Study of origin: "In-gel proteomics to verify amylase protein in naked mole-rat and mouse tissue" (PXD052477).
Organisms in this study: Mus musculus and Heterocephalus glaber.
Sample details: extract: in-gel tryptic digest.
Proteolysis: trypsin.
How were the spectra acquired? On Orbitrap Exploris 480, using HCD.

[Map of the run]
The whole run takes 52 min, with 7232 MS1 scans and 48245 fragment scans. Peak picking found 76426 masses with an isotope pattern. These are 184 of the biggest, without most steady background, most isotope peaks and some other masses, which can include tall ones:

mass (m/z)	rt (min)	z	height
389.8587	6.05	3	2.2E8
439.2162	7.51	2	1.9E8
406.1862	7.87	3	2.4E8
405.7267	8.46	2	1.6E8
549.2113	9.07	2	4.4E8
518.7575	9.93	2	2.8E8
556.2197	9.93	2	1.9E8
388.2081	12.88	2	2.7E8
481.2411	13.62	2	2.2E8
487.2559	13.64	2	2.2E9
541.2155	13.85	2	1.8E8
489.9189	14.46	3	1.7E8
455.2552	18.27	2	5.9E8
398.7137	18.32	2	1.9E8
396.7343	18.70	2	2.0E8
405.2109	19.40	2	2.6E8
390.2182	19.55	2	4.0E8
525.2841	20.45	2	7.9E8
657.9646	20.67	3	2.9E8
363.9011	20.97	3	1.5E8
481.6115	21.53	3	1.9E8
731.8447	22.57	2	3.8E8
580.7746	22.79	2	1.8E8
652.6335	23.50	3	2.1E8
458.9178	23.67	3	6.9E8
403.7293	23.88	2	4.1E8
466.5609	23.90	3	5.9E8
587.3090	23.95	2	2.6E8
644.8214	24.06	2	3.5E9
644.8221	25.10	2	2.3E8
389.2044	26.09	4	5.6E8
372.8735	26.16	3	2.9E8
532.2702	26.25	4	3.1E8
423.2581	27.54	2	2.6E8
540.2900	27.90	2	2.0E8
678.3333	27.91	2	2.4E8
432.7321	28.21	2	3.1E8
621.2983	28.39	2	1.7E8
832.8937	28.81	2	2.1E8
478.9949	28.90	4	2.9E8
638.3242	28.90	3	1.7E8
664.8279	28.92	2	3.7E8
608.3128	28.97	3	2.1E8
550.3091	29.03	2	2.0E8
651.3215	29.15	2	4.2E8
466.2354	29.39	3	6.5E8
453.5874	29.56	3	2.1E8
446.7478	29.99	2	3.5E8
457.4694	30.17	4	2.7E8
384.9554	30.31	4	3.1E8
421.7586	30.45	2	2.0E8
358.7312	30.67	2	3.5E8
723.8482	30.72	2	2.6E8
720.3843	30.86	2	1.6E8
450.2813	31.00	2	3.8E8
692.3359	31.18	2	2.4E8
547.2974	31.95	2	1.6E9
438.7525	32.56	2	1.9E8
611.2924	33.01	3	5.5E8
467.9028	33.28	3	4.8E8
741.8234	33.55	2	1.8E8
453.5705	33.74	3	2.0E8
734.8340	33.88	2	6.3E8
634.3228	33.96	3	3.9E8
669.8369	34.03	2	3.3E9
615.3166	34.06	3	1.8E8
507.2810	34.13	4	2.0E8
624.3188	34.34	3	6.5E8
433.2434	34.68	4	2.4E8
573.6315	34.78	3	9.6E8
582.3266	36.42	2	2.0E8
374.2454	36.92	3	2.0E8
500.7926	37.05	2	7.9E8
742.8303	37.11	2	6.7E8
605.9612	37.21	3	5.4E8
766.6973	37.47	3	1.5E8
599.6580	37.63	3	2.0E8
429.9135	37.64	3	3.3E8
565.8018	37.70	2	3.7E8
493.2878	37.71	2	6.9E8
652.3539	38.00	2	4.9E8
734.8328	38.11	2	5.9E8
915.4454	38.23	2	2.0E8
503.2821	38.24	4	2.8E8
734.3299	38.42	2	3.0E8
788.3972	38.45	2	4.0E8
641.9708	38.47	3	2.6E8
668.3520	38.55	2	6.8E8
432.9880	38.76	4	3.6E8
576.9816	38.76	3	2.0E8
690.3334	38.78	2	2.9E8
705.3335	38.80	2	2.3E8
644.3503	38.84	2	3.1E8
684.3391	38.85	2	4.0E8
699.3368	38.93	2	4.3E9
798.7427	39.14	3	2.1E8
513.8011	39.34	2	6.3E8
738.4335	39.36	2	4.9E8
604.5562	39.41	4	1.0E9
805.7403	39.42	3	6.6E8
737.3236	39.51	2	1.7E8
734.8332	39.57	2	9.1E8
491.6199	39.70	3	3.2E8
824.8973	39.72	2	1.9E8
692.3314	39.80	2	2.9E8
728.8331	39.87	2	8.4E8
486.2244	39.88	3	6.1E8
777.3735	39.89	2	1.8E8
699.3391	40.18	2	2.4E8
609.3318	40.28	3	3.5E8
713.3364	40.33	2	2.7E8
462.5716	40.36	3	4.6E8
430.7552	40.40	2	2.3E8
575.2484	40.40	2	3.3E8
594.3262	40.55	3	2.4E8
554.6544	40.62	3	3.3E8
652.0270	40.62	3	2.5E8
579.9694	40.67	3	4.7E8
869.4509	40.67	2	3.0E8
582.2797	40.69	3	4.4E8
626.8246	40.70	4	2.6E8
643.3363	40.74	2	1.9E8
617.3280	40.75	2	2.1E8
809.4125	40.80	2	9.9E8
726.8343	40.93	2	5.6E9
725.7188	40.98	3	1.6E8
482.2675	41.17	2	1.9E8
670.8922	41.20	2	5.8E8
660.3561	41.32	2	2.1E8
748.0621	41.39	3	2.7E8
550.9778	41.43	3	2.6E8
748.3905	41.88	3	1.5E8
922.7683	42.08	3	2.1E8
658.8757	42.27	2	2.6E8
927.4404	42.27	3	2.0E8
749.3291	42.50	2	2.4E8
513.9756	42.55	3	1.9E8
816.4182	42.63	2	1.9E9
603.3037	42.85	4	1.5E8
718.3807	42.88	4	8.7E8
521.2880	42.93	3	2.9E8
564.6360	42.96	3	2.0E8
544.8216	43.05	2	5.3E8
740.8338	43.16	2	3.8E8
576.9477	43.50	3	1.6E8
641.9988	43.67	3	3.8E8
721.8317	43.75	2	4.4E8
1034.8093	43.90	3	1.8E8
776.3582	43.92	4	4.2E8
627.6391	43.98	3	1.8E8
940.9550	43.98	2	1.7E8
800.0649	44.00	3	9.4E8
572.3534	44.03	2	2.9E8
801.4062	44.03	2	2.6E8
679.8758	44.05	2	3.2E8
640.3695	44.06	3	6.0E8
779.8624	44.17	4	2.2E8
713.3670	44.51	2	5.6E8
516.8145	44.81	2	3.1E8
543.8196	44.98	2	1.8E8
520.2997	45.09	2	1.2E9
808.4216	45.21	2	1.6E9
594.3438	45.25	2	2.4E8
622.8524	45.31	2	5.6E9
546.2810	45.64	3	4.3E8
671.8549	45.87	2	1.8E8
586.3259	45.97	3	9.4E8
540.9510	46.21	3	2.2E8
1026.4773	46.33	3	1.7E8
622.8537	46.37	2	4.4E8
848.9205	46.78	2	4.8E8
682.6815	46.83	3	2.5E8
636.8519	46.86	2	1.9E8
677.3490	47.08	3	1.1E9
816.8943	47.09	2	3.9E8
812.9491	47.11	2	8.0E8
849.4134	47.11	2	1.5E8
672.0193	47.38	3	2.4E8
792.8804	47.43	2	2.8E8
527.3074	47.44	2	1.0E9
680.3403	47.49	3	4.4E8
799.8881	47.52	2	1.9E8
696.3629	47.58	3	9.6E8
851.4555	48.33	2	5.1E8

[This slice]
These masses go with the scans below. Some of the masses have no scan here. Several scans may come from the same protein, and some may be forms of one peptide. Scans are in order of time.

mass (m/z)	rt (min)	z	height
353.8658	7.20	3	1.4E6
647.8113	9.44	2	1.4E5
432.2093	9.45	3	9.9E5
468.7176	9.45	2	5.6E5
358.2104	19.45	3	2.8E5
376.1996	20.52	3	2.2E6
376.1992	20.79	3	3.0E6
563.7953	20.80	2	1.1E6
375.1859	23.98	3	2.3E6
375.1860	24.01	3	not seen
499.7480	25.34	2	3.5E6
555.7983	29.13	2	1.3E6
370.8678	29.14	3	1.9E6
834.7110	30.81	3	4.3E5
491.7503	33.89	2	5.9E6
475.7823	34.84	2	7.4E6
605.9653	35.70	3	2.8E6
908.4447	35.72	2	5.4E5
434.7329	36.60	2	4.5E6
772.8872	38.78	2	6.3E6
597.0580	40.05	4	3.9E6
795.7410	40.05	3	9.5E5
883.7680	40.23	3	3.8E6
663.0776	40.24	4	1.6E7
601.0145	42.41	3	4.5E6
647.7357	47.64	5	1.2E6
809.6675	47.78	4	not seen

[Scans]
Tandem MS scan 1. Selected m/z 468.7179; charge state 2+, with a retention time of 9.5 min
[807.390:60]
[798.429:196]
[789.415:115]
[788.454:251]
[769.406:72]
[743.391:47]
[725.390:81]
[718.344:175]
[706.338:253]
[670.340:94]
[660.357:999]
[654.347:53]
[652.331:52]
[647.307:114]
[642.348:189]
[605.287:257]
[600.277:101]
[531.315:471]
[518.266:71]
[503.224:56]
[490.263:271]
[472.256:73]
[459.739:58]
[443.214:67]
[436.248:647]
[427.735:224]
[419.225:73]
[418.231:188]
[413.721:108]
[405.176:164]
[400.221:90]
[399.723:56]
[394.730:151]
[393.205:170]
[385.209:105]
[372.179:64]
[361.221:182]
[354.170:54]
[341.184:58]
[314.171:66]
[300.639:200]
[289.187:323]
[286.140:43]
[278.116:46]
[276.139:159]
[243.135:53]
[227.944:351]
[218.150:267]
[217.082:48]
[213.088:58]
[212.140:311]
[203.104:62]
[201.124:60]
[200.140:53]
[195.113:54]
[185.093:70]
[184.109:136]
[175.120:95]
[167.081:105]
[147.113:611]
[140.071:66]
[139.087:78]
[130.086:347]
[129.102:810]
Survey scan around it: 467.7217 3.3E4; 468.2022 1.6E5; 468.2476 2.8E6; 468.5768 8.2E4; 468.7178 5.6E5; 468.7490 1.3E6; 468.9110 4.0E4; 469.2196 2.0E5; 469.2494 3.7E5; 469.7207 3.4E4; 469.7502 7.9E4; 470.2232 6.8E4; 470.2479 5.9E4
Putative IDs:
1. ETTDESVR: 90%
Source protein: Guanine deaminase (Gda, A0AAX6NWD1, Heterocephalus glaber)
Peak labels: y1 (175.120); y3 (361.221); y4 (490.263); y5 (605.287); y6 (706.338); y7 (807.390); y4-H2O (472.256); b2-H2O (213.088); a2 (203.104)
Likely also present: M(+15.99)KELEAAK, 2+, precursor 468.25. Ions: y1 (147.113); y2 (218.150); b2 (276.139); y3 (289.187); y4 (418.231); b4 (518.266); y5 (531.315); b5 (647.307); y6 (660.357); b6 (718.344); y7 (788.454)

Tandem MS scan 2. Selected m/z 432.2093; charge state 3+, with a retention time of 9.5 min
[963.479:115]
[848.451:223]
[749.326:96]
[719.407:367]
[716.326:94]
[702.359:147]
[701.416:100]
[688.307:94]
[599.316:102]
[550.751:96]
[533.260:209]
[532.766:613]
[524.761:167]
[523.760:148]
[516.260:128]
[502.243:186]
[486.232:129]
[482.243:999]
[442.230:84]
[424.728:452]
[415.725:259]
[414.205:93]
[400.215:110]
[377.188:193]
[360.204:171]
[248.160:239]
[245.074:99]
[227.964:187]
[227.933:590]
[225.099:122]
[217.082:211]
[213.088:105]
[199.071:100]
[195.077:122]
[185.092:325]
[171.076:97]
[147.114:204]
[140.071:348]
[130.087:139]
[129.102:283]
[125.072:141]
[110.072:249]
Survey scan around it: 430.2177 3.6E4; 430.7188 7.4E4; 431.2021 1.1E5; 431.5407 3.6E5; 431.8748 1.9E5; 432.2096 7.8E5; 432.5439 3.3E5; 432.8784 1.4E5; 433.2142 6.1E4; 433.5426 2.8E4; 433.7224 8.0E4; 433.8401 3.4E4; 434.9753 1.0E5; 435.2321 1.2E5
Compared with scan 1, this peptide measures about 358.18 Da heavier. Moved by the same mass: scan 1's y3 to 719.407 (y6 here), y4 to 848.451 (y7 here), y5 to 963.479 (y8 here).
Putative IDs:
1. ETTDESVRETK: 99%
Source protein: Guanine deaminase (Gda, A0AAX6NWD1, Heterocephalus glaber)
Peak labels: y1 (147.114); y2 (248.160); y6 (719.407); y6^2 (360.204); y7 (848.451); y7^2 (424.728); y8 (963.479); y8^2 (482.243); y9^2 (532.766); y1-H2O (129.102); y1-NH3 (130.087); y7-H2O^2 (415.725); y9-H2O^2 (523.760); b2-H2O (213.088); internal TD-H2O (199.071); internal TD (217.082)

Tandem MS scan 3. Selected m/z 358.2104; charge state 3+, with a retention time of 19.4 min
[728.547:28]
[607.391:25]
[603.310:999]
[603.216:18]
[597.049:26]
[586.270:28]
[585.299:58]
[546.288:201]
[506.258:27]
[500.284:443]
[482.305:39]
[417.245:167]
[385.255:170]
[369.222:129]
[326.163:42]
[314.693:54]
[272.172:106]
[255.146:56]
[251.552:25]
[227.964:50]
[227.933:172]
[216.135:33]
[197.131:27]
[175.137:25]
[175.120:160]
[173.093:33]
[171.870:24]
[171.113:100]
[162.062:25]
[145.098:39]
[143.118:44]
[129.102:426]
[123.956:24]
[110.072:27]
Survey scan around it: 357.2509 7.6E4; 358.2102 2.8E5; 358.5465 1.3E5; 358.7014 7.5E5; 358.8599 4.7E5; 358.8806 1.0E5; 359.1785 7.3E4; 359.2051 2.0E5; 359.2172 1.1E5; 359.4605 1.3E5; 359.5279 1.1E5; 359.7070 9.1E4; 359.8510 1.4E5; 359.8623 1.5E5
Putative IDs: unknown

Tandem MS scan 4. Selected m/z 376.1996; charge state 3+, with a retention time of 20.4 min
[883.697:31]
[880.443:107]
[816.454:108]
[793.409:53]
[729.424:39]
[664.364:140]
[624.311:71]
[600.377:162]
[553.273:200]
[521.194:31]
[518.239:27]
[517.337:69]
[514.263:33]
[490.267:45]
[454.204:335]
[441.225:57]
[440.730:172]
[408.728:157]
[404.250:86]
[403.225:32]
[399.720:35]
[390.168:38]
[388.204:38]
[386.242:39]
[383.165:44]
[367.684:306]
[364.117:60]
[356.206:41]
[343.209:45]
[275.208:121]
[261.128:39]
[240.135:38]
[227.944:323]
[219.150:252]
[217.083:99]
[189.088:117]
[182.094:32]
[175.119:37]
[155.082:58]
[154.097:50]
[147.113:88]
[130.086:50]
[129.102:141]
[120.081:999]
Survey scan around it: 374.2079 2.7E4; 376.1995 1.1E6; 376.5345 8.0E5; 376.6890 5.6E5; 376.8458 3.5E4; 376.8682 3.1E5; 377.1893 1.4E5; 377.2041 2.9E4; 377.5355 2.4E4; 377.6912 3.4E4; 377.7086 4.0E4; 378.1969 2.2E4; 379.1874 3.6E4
Putative IDs:
1. FVSEM(+15.99)LEKK: 99%
Source protein: Guanine deaminase (Gda, A0AAX6NWD1, Heterocephalus glaber)
Peak labels: y1 (147.113); y2 (275.208); y3 (404.250); y4 (517.337); y5 (664.364); y6 (793.409); y7 (880.443); y7^2 (440.730); y8^2 (490.267); y1-H2O (129.102); y1-NH3 (130.086); y3-H2O (386.242); y5-CH4SO (600.377); y6-H2O^2 (388.204); y7-CH4SO (816.454); y7-CH4SO^2 (408.728); a2 (219.150); internal SE-CO (189.088); internal SE (217.083); internal M(+15.99)L (261.128); internal SEM(+15.99) (364.117); internal EM(+15.99)L (390.168); imm(F) (120.081)

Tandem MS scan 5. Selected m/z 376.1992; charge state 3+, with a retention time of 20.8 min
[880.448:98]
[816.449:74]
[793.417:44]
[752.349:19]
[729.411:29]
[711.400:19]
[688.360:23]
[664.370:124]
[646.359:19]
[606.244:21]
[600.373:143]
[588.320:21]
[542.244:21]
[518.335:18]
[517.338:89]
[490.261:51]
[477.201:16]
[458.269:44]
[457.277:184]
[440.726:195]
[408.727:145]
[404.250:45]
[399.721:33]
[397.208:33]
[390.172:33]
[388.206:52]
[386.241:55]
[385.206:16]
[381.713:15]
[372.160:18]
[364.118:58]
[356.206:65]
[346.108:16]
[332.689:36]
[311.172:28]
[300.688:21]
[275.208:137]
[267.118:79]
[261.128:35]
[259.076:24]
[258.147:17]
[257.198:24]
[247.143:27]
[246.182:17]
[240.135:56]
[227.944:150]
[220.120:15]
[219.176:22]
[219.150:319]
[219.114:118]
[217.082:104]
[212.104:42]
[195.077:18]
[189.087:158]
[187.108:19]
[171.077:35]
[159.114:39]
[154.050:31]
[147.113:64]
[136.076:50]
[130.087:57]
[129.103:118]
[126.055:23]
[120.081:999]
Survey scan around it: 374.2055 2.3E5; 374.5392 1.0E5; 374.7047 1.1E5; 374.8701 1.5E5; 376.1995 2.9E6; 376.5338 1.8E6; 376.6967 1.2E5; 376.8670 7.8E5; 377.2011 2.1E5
The same precursor as scan 4 and at about the same time. Recurring here: that scan's y2, y3, y4, y5, y6, y7, y7^2 and y8^2.
Putative IDs:
1. FVSEM(+15.99)LEKK: 99%
Source protein: Guanine deaminase (Gda, A0AAX6NWD1, Heterocephalus glaber)
Peak labels: y1 (147.113); y2 (275.208); y3 (404.250); y4 (517.338); y5 (664.370); y5^2 (332.689); y6 (793.417); y6^2 (397.208); y7 (880.448); y7^2 (440.726); y8^2 (490.261); b2 (247.143); y1-H2O (129.103); y1-NH3 (130.087); y2-H2O (257.198); y3-H2O (386.241); y5-CH4SO (600.373); y5-H2O (646.359); y5-CH4SO^2 (300.688); y6-CH4SO (729.411); y6-H2O^2 (388.206); y7-CH4SO (816.449); y7-CH4SO^2 (408.727); a2 (219.150); internal VS-CO (159.114); internal VS (187.108); internal SE-CO (189.087); internal SE (217.082); internal EK-H2O (240.135); internal EK (258.147); internal M(+15.99)L (261.128); internal SEM(+15.99)-H2O (346.108); internal SEM(+15.99) (364.118); internal EM(+15.99)L-H2O (372.160); internal EM(+15.99)L (390.172); internal SEM(+15.99)L (477.201); imm(F) (120.081)

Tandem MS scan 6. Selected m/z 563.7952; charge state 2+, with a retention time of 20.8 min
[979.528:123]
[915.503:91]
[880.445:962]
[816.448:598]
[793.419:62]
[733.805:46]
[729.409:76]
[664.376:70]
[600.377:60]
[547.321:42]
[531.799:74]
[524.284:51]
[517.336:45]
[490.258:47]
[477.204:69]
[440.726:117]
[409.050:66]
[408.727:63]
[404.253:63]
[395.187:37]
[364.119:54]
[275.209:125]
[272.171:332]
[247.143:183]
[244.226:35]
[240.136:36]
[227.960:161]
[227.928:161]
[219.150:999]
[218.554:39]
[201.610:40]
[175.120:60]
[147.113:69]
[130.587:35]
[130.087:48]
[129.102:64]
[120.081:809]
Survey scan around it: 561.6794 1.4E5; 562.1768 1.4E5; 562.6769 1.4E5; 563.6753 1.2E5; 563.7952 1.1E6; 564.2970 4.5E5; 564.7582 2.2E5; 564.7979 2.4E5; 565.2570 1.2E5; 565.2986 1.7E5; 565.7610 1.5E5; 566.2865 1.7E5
The same neutral mass as scan 5, in a different charge state and at about the same time. The peaks in common include that scan's y2, y3, y4, y5, y6, y7, y7^2 and y8^2.
Putative IDs:
1. FVSEM(+15.99)LEKK: 99%
Source protein: Guanine deaminase (Gda, A0AAX6NWD1, Heterocephalus glaber)
Peak labels: y1 (147.113); y2 (275.209); y3 (404.253); y4 (517.336); y5 (664.376); y6 (793.419); y7 (880.445); y7^2 (440.726); y8 (979.528); y8^2 (490.258); b2 (247.143); y1-H2O (129.102); y1-NH3 (130.087); y5-CH4SO (600.377); y7-CH4SO (816.448); y7-CH4SO^2 (408.727); a2 (219.150); parent-CH4SO^2 (531.799); internal SEM(+15.99) (364.119); internal SEM(+15.99)L (477.204); imm(F) (120.081)

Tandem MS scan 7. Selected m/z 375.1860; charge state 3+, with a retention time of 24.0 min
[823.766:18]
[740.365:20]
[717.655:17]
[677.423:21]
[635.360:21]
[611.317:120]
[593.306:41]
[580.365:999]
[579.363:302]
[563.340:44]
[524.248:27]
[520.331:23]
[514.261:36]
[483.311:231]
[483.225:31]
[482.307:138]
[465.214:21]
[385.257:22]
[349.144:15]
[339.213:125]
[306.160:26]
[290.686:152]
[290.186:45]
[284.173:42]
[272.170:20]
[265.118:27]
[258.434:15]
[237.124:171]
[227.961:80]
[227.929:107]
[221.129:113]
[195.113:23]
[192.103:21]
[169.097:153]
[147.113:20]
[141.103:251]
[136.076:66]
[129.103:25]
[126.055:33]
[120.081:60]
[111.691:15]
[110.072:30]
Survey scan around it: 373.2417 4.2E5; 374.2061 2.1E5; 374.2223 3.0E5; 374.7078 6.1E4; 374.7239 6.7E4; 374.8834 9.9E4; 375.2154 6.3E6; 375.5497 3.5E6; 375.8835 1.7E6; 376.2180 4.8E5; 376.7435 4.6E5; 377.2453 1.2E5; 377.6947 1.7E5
Putative IDs:
1. TYTFPTEHK: 99%
Source protein: Guanine deaminase (Gda, A0AAX6NWD1, Heterocephalus glaber)
Peak labels: y1 (147.113); y2 (284.173); y4 (514.261); y5 (611.317); y5^2 (306.160); b2 (265.118); y1-H2O (129.103); y5-H2O (593.306); y6-H2O (740.365); a2 (237.124); imm(H) (110.072); imm(F) (120.081); imm(Y) (136.076)

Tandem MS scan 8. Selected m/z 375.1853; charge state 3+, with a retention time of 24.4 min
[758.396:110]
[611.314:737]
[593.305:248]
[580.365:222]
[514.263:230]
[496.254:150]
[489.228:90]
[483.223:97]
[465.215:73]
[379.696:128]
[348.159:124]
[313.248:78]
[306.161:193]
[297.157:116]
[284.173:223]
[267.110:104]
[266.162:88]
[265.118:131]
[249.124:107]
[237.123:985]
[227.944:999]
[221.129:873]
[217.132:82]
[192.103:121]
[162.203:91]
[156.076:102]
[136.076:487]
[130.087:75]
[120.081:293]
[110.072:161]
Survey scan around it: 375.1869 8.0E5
The same precursor as scan 7 and at about the same time. Recurring here: scan 7's b2, y2, y4, y5 and y5^2.
Putative IDs:
1. TYTFPTEHK: 99%
Source protein: Guanine deaminase (Gda, A0AAX6NWD1, Heterocephalus glaber)
Peak labels: y2 (284.173); y4 (514.263); y5 (611.314); y5^2 (306.161); y6^2 (379.696); b2 (265.118); b8^2 (489.228); y1-NH3 (130.087); y2-H2O (266.162); y4-H2O (496.254); y4-NH3^2 (249.124); y5-H2O (593.305); y5-H2O^2 (297.157); b3-H2O (348.159); a2 (237.123); internal EH (267.110); imm(H) (110.072); imm(F) (120.081); imm(Y) (136.076)

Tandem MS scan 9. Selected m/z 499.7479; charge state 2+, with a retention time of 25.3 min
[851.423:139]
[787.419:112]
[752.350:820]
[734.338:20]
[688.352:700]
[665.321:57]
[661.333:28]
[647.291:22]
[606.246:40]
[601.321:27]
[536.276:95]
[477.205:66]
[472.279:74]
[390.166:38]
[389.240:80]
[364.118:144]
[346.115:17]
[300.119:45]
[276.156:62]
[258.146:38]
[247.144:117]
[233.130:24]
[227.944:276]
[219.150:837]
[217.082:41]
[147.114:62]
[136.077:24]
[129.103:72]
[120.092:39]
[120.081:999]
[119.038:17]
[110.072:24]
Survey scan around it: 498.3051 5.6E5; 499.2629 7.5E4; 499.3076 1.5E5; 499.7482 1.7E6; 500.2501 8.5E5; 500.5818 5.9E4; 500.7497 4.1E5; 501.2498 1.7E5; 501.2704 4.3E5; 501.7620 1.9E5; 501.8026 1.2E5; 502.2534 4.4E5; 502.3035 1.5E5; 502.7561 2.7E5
Against scan 5, this peptide measures about 128.09 Da lighter. Shared peaks include scan 5's b2 and y1. Moved by the same mass: that scan's y3 to 276.156 (y2 here), y4 to 389.240 (y3 here), y5 to 536.276 (y4 here), y6 to 665.321 (y5 here), y7 to 752.350 (y6 here).
Putative IDs:
1. FVSEM(+15.99)LEK: 99%
Source protein: Guanine deaminase (Gda, A0AAX6NWD1, Heterocephalus glaber)
Peak labels: y1 (147.114); y2 (276.156); y3 (389.240); y4 (536.276); y5 (665.321); y6 (752.350); y7 (851.423); b2 (247.144); y1-H2O (129.103); y2-H2O (258.146); y4-CH4SO (472.279); y5-CH4SO (601.321); y6-CH4SO (688.352); y6-H2O (734.338); y7-CH4SO (787.419); a2 (219.150); internal SE (217.082); internal SEM(+15.99) (364.118); internal SEM(+15.99)L (477.205); imm(F) (120.081)

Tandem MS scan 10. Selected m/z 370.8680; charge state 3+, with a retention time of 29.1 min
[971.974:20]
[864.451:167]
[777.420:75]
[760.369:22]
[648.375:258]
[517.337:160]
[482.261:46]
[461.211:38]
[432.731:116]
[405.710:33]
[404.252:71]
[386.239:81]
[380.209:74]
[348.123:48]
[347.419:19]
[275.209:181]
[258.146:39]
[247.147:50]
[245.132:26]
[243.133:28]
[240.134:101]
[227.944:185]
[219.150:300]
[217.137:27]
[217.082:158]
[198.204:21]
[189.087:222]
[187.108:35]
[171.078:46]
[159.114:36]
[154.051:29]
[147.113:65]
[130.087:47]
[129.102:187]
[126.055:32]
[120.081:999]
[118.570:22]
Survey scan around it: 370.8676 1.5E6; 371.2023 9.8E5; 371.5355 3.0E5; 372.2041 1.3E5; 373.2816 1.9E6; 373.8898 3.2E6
Relative to scan 5, this peptide measures about 15.99 Da lighter. Recurring here: scan 5's b2, y1, y2, y3 and y4. Moved by the same mass, divided by the ion's charge: scan 5's y5 to 648.375, y6 to 777.420, y7 to 864.451, y7^2 to 432.731, y8^2 to 482.261.
Putative IDs:
1. FVSEMLEKK: 99%
Source protein: Guanine deaminase (Gda, A0AAX6NWD1, Heterocephalus glaber)
Peak labels: y1 (147.113); y2 (275.209); y3 (404.252); y4 (517.337); y5 (648.375); y6 (777.420); y7 (864.451); y7^2 (432.731); y8^2 (482.261); b2 (247.147); y1-H2O (129.102); y1-NH3 (130.087); y3-H2O (386.239); y6-H2O^2 (380.209); a2 (219.150); internal VS-CO (159.114); internal VS (187.108); internal SE-CO (189.087); internal SE (217.082); internal ML-CO (217.137); internal EK-H2O (240.134); internal LE (243.133); internal ML (245.132); internal EK (258.146); internal SEM (348.123); internal SEML (461.211); imm(F) (120.081)

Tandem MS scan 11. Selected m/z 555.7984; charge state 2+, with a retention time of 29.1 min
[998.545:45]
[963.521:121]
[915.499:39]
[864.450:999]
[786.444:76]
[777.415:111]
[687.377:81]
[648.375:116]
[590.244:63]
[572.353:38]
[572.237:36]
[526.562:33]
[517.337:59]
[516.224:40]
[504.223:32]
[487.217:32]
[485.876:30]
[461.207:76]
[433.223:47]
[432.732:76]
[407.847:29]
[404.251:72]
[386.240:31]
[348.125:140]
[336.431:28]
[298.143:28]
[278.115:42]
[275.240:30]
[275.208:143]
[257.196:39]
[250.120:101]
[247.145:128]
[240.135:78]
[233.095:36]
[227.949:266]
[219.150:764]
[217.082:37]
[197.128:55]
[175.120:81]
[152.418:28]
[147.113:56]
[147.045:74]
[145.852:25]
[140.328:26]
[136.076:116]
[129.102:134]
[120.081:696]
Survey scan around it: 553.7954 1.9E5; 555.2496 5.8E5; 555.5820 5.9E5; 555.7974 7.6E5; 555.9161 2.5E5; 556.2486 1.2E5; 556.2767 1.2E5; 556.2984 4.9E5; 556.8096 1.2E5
Same neutral mass as scan 10, at another charge and at about the same time. Shared peaks include scan 10's y1, y2, y3, y4, y5, y6, y7 and y7^2.
Putative IDs:
1. FVSEMLEKK: 99%
Source protein: Guanine deaminase (Gda, A0AAX6NWD1, Heterocephalus glaber)
Peak labels: y1 (147.113); y2 (275.208); y3 (404.251); y4 (517.337); y5 (648.375); y6 (777.415); y7 (864.450); y7^2 (432.732); y8 (963.521); b2 (247.145); y1-H2O (129.102); y2-H2O (257.196); y3-H2O (386.240); a2 (219.150); internal SE (217.082); internal SEM (348.125); internal SEML (461.207); imm(F) (120.081)

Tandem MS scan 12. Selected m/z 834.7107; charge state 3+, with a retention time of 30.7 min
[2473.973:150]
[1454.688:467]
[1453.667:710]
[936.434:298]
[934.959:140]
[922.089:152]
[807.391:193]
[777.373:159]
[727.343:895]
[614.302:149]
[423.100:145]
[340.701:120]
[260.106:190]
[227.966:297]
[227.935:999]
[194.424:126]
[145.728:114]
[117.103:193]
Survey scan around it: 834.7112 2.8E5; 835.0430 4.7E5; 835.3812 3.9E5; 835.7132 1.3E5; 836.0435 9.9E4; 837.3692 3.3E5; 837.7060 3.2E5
Putative IDs:
1. VC(+57.02)M(+15.99)DLNNSVPEYKETTDESVR: 90%
Source protein: Guanine deaminase (Gda, A0AAX6NWD1, Heterocephalus glaber)
Peak labels: y7 (807.391); y8 (936.434); y10^2 (614.302); y12 (1453.667); y12^2 (727.343); b2 (260.106); internal C(+57.02)M(+15.99)D (423.100)

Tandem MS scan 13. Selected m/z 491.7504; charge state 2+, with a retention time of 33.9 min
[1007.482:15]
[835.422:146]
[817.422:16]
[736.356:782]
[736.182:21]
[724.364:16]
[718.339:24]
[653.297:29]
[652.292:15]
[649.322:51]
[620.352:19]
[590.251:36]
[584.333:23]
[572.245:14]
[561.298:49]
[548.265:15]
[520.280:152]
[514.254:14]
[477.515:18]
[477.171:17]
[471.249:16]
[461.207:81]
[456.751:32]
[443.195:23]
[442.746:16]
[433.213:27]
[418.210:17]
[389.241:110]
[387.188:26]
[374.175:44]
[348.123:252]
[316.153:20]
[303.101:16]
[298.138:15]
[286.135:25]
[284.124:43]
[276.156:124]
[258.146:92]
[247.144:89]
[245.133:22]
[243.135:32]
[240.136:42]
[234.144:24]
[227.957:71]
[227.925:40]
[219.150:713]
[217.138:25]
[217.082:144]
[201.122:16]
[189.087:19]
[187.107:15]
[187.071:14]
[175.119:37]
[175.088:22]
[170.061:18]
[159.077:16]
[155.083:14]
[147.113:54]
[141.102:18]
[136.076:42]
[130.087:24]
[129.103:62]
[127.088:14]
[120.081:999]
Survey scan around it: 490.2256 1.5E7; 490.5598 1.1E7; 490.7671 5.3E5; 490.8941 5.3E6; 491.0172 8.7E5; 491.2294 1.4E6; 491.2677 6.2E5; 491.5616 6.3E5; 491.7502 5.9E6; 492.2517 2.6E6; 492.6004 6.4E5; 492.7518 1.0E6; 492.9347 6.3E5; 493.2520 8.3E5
Against scan 9, the neutral mass is about 16.00 Da lighter. The peaks in common include that scan's b2, y1, y2 and y3. Shifted by that mass: that scan's y4 to 520.280, y5 to 649.322, y6 to 736.356, y7 to 835.422.
Putative IDs:
1. FVSEMLEK: 99%
Source protein: Guanine deaminase (Gda, A0AAX6NWD1, Heterocephalus glaber)
Peak labels: y1 (147.113); y2 (276.156); y3 (389.241); y4 (520.280); y5 (649.322); y6 (736.356); y7 (835.422); y7^2 (418.210); b2 (247.144); y1-H2O (129.103); y1-NH3 (130.087); y2-H2O (258.146); y6-H2O (718.339); y7-H2O (817.422); a2 (219.150); internal VS (187.107); internal SE-CO (189.087); internal SE (217.082); internal ML-CO (217.138); internal LE (243.135); internal ML (245.133); internal SEM (348.123); internal EML (374.175); internal SEML (461.207); imm(F) (120.081)

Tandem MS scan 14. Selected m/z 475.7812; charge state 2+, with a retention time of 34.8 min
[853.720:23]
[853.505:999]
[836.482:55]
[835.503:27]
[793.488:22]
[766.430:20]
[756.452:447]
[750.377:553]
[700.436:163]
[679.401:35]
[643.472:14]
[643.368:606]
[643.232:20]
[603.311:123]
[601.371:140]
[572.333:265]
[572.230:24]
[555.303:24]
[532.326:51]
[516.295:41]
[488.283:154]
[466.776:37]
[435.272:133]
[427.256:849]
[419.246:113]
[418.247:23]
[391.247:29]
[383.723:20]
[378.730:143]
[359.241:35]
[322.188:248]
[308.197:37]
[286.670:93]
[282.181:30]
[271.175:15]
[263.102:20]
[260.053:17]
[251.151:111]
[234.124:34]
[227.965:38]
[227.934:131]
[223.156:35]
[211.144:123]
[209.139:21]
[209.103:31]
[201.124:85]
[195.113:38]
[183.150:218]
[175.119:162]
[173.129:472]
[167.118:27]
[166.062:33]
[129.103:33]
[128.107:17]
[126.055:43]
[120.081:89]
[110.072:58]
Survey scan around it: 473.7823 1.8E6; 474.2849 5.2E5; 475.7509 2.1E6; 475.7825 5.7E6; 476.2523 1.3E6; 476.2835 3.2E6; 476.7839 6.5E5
Putative IDs:
1. PPLAHIFR: 99%
Source protein: Guanine deaminase (Gda, A0AAX6NWD1, Heterocephalus glaber)
Peak labels: y1 (175.119); y2 (322.188); y3 (435.272); y4 (572.333); y4^2 (286.670); y5 (643.368); y6 (756.452); y6^2 (378.730); y7 (853.505); y7^2 (427.256); b2 (195.113); b3 (308.197); b5 (516.295); y3-NH3 (418.247); y4-NH3 (555.303); y7-NH3 (836.482); a2 (167.118); parent-H2O^2 (466.776); internal PL-CO (183.150); internal AH (209.103); internal PL (211.144); internal HI-CO (223.156); internal HI (251.151); internal PLA (282.181); internal PLAHI (532.326); imm(H) (110.072); imm(F) (120.081)
Likely also present: TVFDEAIR, 2+, precursor 475.75. Ions: b2 (201.124); y3 (359.241); y4 (488.283); y5 (603.311); y6 (750.377)

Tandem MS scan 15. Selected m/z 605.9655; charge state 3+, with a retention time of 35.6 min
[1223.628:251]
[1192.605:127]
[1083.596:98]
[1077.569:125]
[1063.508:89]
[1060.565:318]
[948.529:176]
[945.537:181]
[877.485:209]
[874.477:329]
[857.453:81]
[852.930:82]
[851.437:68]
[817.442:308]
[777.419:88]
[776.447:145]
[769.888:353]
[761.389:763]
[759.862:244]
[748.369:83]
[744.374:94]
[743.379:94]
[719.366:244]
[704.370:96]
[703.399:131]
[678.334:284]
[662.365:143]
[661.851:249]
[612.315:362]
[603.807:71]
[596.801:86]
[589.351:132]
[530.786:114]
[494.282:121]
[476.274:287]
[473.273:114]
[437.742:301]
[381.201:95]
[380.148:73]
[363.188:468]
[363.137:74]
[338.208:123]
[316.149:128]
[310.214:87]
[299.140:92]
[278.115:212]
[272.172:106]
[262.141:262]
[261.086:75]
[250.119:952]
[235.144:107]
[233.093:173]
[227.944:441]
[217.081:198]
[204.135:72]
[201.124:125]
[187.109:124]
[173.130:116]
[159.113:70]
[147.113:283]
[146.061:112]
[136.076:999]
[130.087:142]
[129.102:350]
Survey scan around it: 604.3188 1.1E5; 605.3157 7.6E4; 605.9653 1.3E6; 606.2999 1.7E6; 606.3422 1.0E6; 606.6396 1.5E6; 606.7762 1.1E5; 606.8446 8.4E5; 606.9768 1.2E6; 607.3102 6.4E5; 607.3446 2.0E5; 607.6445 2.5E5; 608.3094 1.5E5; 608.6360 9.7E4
Putative IDs:
1. NYTDVYDKNNLLTDK: 99%
Source protein: Guanine deaminase (Gda, A0AAX6NWD1, Heterocephalus glaber)
Peak labels: y1 (147.113); y2 (262.141); y3 (363.188); y4 (476.274); y5 (589.351); y6 (703.399); y7 (817.442); y8 (945.537); y8^2 (473.273); y9 (1060.565); y9^2 (530.786); y10 (1223.628); y10^2 (612.315); y11^2 (661.851); y12^2 (719.366); y13^2 (769.888); b2 (278.115); y1-H2O (129.102); y1-NH3 (130.087); y10-NH3^2 (603.807); b2-NH3 (261.086); a2 (250.119); internal TD (217.081); internal TDV (316.149); internal YTD (380.148); imm(Y) (136.076)
Likely also present: ISVYYNEATGGKYVPR, 3+, precursor 606.32. Ions: b2 (201.124); y2 (272.172); y7 (776.447); y8 (877.485); y9 (948.529); y10 (1077.569)

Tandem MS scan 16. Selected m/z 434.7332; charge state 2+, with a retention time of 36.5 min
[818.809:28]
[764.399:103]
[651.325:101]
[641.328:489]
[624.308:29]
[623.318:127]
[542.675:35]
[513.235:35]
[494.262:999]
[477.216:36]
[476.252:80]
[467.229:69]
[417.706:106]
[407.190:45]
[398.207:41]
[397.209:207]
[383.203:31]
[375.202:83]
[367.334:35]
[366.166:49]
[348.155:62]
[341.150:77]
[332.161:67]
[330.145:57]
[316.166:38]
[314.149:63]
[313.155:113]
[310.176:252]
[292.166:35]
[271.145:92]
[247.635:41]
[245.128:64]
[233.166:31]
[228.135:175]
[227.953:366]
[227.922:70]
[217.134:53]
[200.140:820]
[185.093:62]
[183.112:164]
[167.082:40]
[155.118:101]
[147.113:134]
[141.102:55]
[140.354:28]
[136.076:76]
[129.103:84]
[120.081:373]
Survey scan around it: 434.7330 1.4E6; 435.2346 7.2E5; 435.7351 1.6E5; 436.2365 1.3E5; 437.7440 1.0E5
Putative IDs:
1. NLFPSYK: 98%
Source protein: Guanine deaminase (Gda, A0AAX6NWD1, Heterocephalus glaber)
Peak labels: y1 (147.113); y2 (310.176); y3 (397.209); y4 (494.262); y4^2 (247.635); y5 (641.328); b2 (228.135); b3 (375.202); y1-H2O (129.103); y2-H2O (292.166); y4-H2O (476.252); y5-H2O (623.318); y5-NH3 (624.308); a2 (200.140); internal PS-H2O (167.082); internal PS (185.093); internal FP-CO (217.134); internal FP (245.128); internal FPS-H2O (314.149); internal PSY-H2O (330.145); internal FPS (332.161); internal PSY (348.155); imm(F) (120.081); imm(Y) (136.076)

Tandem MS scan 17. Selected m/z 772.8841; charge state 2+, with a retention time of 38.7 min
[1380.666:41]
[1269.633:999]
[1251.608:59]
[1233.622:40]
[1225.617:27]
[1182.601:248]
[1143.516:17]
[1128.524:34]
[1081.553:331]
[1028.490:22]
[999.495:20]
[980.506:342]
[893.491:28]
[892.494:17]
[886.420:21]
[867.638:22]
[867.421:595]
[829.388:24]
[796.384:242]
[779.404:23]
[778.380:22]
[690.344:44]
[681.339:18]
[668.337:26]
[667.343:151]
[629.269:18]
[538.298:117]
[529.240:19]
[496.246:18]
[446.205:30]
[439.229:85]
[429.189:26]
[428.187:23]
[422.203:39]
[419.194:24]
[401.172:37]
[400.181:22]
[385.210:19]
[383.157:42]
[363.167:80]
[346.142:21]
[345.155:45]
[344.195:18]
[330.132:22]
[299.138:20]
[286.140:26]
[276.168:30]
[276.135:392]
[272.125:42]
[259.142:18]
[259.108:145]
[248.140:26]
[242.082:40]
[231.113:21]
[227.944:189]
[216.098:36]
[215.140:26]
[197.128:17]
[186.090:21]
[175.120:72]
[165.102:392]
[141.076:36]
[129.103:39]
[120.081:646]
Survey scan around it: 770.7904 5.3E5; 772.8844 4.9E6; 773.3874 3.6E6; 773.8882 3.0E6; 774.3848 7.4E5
Putative IDs:
1. FQSTTLAEEVYTR: 99%
Source protein: Guanine deaminase (Gda, A0AAX6NWD1, Heterocephalus glaber)
Peak labels: y1 (175.120); y2 (276.168); y3 (439.229); y4 (538.298); y5 (667.343); y6 (796.384); y7 (867.421); y8 (980.506); y9 (1081.553); y10 (1182.601); y11 (1269.633); b2 (276.135); b3 (363.167); y2-NH3 (259.142); y3-NH3 (422.203); y6-H2O (778.380); y12-NH3 (1380.666); y12-H2O^2 (690.344); b2-NH3 (259.108); b3-H2O (345.155); b3-NH3 (346.142); b4-H2O (446.205); a2 (248.140); internal TL-H2O (197.128); internal TL (215.140); internal QS (216.098); internal AEE (330.132); imm(F) (120.081)

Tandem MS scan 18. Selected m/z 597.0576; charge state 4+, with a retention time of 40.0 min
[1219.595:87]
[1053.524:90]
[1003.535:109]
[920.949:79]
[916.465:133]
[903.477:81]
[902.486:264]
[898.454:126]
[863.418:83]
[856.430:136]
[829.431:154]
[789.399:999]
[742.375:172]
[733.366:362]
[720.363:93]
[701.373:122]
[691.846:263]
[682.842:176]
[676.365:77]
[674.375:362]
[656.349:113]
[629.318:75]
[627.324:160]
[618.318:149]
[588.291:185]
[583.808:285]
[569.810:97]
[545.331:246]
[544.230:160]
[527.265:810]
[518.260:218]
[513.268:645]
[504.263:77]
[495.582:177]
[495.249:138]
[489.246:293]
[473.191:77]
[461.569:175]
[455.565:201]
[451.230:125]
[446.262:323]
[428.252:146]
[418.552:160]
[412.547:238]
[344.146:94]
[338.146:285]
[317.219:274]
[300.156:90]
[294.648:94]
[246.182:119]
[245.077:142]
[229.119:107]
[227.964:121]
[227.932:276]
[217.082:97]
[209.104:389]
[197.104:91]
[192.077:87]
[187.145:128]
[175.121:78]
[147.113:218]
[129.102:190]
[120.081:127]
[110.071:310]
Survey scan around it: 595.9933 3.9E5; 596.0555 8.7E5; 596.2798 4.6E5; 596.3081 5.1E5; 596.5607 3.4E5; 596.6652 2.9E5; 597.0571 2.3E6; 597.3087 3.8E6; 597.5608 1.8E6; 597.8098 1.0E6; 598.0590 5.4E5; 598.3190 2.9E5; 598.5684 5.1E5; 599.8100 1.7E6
Putative IDs:
1. AHELHIQSHISETLDEVEAVK: 99%
Source protein: Guanine deaminase (Gda, A0AAX6NWD1, Heterocephalus glaber)
Peak labels: y1 (147.113); y2 (246.182); y3 (317.219); y4 (446.262); y5 (545.331); y6 (674.375); y7 (789.399); y8 (902.486); y9 (1003.535); b2 (209.104); b3 (338.146); b4 (451.230); b5 (588.291); b5^2 (294.648); b6 (701.373); b7 (829.431); b8 (916.465); b9 (1053.524); b9^2 (527.265); b10^2 (583.808); b11^2 (627.324); b11^3 (418.552); b12^2 (691.846); b12^3 (461.569); b13^2 (742.375); b13^3 (495.249); b15^2 (856.430); b16^2 (920.949); y1-H2O (129.102); y4-H2O (428.252); b8-H2O (898.454); b9-H2O^2 (518.260); b11-H2O^2 (618.318); b12-H2O^2 (682.842); b13-H2O^2 (733.366); internal SE (217.082); internal LD (229.119); internal DE (245.077); internal VEA (300.156); internal DEV (344.146); internal DEVE (473.191); imm(H) (110.071); b13^3 M+1 (495.582)

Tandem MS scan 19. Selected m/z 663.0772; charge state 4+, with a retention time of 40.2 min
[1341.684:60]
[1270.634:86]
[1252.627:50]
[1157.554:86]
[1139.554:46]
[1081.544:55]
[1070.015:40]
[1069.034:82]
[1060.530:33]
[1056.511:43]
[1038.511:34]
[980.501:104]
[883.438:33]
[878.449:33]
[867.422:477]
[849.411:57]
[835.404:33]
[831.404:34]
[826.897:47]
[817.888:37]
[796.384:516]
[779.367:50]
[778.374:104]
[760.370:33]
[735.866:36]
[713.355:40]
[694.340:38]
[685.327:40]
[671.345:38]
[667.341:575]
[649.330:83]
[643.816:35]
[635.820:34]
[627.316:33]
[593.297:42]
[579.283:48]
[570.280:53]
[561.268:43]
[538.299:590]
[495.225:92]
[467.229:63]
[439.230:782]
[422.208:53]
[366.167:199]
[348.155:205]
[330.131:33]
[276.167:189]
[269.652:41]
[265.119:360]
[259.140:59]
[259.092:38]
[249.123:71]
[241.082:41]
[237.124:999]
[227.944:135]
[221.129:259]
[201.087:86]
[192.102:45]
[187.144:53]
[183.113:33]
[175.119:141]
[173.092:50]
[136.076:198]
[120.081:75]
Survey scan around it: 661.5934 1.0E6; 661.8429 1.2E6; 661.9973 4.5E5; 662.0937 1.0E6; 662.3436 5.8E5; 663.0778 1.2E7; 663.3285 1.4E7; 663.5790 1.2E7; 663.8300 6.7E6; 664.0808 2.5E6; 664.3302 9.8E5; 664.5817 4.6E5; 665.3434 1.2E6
Compared with scan 17, the neutral mass is about 1104.53 Da heavier. Shared peaks include that scan's y2, y3, y4, y5, y6, y7, y8 and y9.
Putative IDs:
1. TYTFPTEHKFQSTTLAEEVYTR: 99%
Source protein: Guanine deaminase (Gda, A0AAX6NWD1, Heterocephalus glaber)
Peak labels: y1 (175.119); y2 (276.167); y3 (439.230); y4 (538.299); y4^2 (269.652); y5 (667.341); y6 (796.384); y7 (867.422); y8 (980.501); y9 (1081.544); y18^2 (1069.034); b2 (265.119); b3 (366.167); b14^2 (835.404); y2-NH3 (259.140); y3-NH3 (422.208); y5-H2O (649.330); y6-H2O (778.374); y7-H2O (849.411); b3-H2O (348.155); b4-H2O (495.225); a2 (237.124); internal AE-CO (173.092); internal AE (201.087); internal TF-CO (221.129); internal EE-H2O (241.082); internal TF (249.123); internal EE (259.092); internal AEE (330.131); imm(F) (120.081); imm(Y) (136.076)

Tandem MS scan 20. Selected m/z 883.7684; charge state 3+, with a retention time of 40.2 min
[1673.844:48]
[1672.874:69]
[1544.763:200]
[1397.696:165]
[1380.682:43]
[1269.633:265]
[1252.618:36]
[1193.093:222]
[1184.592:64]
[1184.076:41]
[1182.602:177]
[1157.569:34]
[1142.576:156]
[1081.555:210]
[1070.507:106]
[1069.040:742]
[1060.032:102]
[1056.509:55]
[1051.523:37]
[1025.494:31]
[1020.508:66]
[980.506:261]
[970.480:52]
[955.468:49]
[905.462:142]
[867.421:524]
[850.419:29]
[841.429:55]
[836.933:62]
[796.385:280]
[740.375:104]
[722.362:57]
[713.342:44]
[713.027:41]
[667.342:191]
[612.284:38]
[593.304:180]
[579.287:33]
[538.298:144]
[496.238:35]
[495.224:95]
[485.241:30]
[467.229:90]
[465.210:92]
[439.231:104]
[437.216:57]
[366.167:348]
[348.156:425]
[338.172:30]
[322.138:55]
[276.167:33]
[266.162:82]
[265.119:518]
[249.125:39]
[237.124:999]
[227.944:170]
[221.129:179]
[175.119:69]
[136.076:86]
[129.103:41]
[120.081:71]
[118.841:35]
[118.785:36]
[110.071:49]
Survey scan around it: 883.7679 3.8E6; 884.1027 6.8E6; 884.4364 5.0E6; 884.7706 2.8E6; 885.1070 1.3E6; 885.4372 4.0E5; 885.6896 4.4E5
Same neutral mass as scan 19, in a different charge state and at about the same time. Recurring here: scan 19's y3, y4, y5, y6, y7, y8, y9 and y18^2.
Putative IDs:
1. TYTFPTEHKFQSTTLAEEVYTR: 99%
Source protein: Guanine deaminase (Gda, A0AAX6NWD1, Heterocephalus glaber)
Peak labels: y1 (175.119); y2 (276.167); y3 (439.231); y4 (538.298); y5 (667.342); y6 (796.385); y7 (867.421); y8 (980.506); y9 (1081.555); y10 (1182.602); y11 (1269.633); y12 (1397.696); y13 (1544.763); y14^2 (836.933); y15^2 (905.462); y17^2 (1020.508); y18^2 (1069.040); y19^2 (1142.576); y20^2 (1193.093); b2 (265.119); b3 (366.167); b18^2 (1056.509); y18-H2O^2 (1060.032); b3-H2O (348.156); b4-H2O (495.224); a2 (237.124); a3 (338.172); internal TF-CO (221.129); internal TF (249.125); internal HK (266.162); internal PTEH (465.210); internal PTEHK (593.304); internal PTEHKF (740.375); imm(H) (110.071); imm(F) (120.081); imm(Y) (136.076)

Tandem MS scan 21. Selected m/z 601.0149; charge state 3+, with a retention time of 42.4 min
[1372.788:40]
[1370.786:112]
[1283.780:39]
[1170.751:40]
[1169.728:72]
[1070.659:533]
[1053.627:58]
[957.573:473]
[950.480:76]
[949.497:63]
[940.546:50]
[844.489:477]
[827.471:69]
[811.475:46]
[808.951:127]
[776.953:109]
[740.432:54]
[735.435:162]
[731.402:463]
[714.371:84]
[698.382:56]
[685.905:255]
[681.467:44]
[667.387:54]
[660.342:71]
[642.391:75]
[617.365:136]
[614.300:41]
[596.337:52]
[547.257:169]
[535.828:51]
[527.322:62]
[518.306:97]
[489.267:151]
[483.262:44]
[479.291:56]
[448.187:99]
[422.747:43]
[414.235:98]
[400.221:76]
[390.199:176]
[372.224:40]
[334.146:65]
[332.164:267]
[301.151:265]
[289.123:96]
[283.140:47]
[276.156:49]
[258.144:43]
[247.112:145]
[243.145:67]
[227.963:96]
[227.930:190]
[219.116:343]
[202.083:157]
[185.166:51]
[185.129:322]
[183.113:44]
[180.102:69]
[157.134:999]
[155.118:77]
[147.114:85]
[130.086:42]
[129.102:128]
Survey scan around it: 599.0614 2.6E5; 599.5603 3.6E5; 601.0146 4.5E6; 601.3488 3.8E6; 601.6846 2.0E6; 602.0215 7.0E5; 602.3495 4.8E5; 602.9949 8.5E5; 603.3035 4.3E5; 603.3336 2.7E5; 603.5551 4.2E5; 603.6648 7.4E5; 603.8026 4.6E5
Putative IDs:
1. AIM(+15.99)VSNVLLINKVNEK: 99%
Source protein: Guanine deaminase (Gda, A0AAX6NWD1, Heterocephalus glaber)
Peak labels: y1 (147.114); y2 (276.156); y3 (390.199); y4 (489.267); y5 (617.365); y6 (731.402); y7 (844.489); y7^2 (422.747); y8 (957.573); y8^2 (479.291); y9 (1070.659); y9^2 (535.828); y10 (1169.728); y11 (1283.780); y11^2 (642.391); y12 (1370.786); y12^2 (685.905); y13^2 (735.435); y14^2 (808.951); b2 (185.129); b3 (332.164); y1-H2O (129.102); y1-NH3 (130.086); y2-H2O (258.144); y6-NH3 (714.371); y7-NH3 (827.471); y7-NH3^2 (414.235); y8-NH3 (940.546); y9-NH3 (1053.627); y9-NH3^2 (527.322); y14-CH4SO^2 (776.953); b6-H2O (614.300); a2 (157.134); internal SN (202.083); internal M(+15.99)V-CO (219.116); internal NK (243.145); internal M(+15.99)V (247.112); internal VSN-H2O (283.140); internal VSN (301.151); internal M(+15.99)VS (334.146); internal VSNV (400.221); internal M(+15.99)VSN (448.187)

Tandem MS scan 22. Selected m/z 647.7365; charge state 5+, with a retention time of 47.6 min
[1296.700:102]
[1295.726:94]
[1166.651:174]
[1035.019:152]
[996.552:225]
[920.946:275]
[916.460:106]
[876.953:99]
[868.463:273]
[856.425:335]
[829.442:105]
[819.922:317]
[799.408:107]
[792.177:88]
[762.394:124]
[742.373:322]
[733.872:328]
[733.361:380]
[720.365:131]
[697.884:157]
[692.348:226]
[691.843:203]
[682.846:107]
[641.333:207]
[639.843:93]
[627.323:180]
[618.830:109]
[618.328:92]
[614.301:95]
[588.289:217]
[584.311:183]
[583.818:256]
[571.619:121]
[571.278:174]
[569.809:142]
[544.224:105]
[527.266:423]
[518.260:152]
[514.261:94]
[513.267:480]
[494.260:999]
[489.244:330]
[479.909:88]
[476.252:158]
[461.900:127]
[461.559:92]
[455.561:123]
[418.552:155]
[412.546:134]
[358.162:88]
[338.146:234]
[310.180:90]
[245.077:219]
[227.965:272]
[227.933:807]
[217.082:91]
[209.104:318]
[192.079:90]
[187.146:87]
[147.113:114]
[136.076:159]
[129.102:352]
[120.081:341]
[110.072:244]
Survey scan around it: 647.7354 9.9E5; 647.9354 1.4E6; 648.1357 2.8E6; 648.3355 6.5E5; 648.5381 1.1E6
Relative to scan 18, this peptide measures about 849.44 Da heavier. The peaks in common include scan 18's b11^2, b11^3, b12^2, b12^3, b13^2, b15^2, b16^2 and y1. Shifted by that mass: that scan's y3 to 1166.651 (y10 here).
Putative IDs:
1. AHELHIQSHISETLDEVEAVKNLFPSYK: 99%
Source protein: Guanine deaminase (Gda, A0AAX6NWD1, Heterocephalus glaber)
Peak labels: y1 (147.113); y2 (310.180); y4 (494.260); y5 (641.333); y7 (868.463); y8 (996.552); y10 (1166.651); y12^2 (697.884); y14^2 (819.922); y16^3 (618.328); b2 (209.104); b3 (338.146); b5 (588.289); b7 (829.442); b8 (916.460); b9^2 (527.266); b10^2 (583.818); b11^2 (627.323); b11^3 (418.552); b12^2 (691.843); b12^3 (461.559); b13^2 (742.373); b15^2 (856.425); b15^3 (571.278); b16^2 (920.946); b16^3 (614.301); b18^2 (1035.019); y1-H2O (129.102); y4-H2O (476.252); y11-NH3^2 (639.843); b9-H2O^2 (518.260); b12-H2O^2 (682.846); b13-H2O^2 (733.361); internal SE (217.082); internal DE (245.077); internal LDE (358.162); imm(H) (110.072); imm(F) (120.081); imm(Y) (136.076); b12^2 M+1 (692.348)

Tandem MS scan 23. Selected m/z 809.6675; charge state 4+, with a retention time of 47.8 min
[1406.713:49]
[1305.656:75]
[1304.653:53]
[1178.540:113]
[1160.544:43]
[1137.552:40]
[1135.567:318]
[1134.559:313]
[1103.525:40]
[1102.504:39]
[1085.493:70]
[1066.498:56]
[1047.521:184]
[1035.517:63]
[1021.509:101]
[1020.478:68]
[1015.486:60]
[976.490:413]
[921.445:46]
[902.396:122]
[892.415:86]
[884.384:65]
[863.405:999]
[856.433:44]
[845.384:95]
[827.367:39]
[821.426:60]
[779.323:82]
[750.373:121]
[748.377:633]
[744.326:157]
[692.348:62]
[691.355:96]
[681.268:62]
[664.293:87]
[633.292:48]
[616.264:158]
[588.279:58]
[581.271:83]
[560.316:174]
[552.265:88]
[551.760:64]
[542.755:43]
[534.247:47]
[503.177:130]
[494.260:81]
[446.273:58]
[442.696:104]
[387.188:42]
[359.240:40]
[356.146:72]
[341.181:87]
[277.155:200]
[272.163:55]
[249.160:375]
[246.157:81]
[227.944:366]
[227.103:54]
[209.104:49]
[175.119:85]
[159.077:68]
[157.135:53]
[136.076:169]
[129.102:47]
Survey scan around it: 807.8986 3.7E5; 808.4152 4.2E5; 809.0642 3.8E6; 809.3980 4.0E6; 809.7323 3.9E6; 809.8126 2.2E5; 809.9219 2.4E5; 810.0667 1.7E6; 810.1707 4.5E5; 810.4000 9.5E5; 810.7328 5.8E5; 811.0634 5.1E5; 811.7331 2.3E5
Putative IDs:
1. AHELHIQSHISETLDEVEAVKNLFPSYK with an M+1 precursor: 25%
2. AHELHIQSHISETLDEVEAVKN(+0.98)LFPSYK: 5%
3. something unlisted: 70%
Source protein: Guanine deaminase (Gda, A0AAX6NWD1, Heterocephalus glaber), if the peptide is right
Peak labels, assuming the first: y4 (494.260); b2 (209.104); b5 (588.279); b15^2 (856.433); y1-H2O (129.102); b9-H2O (1035.517); imm(Y) (136.076)

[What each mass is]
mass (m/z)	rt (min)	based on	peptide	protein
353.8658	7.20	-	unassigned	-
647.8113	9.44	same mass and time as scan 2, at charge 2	ETTDESVRETK	Gda
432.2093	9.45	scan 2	ETTDESVRETK	Gda
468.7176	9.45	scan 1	ETTDESVR	Gda
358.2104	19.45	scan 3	unassigned	-
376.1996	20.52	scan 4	FVSEM(+15.99)LEKK	Gda
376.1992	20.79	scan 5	FVSEM(+15.99)LEKK	Gda
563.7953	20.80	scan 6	FVSEM(+15.99)LEKK	Gda
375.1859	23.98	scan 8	TYTFPTEHK	Gda
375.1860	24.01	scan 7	TYTFPTEHK	Gda
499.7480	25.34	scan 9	FVSEM(+15.99)LEK	Gda
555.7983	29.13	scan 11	FVSEMLEKK	Gda
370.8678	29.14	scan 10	FVSEMLEKK	Gda
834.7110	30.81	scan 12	VC(+57.02)M(+15.99)DLNNSVPEYKETTDESVR	Gda
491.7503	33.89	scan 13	FVSEMLEK	Gda
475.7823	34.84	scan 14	PPLAHIFR	Gda
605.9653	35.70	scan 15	NYTDVYDKNNLLTDK	Gda
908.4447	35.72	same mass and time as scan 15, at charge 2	NYTDVYDKNNLLTDK	Gda
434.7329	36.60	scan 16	NLFPSYK	Gda
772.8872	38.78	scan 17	FQSTTLAEEVYTR	Gda
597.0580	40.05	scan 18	AHELHIQSHISETLDEVEAVK	Gda
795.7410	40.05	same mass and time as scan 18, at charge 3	AHELHIQSHISETLDEVEAVK	Gda
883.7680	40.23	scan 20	TYTFPTEHKFQSTTLAEEVYTR	Gda
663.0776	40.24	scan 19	TYTFPTEHKFQSTTLAEEVYTR	Gda
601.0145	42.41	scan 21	AIM(+15.99)VSNVLLINKVNEK	Gda
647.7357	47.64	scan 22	AHELHIQSHISETLDEVEAVKNLFPSYK	Gda
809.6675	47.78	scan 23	AHELHIQSHISETLDEVEAVKNLFPSYK with an M+1 precursor (only a guess)	Gda, if the peptide is right

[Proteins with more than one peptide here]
- Scans 1, 2, 4, 5, 6, 7, 8, 9, 10, 11, 12, 13, 14, 15, 16, 17, 18, 19, 20, 21 and 22: 14 peptides of Guanine deaminase (Gda, A0AAX6NWD1, Heterocephalus glaber). These scans cover residues 83-90, 181-202, 245-268, 270-278, 308-350 and 422-437 of its 530 residues. Scan 23 may belong here too.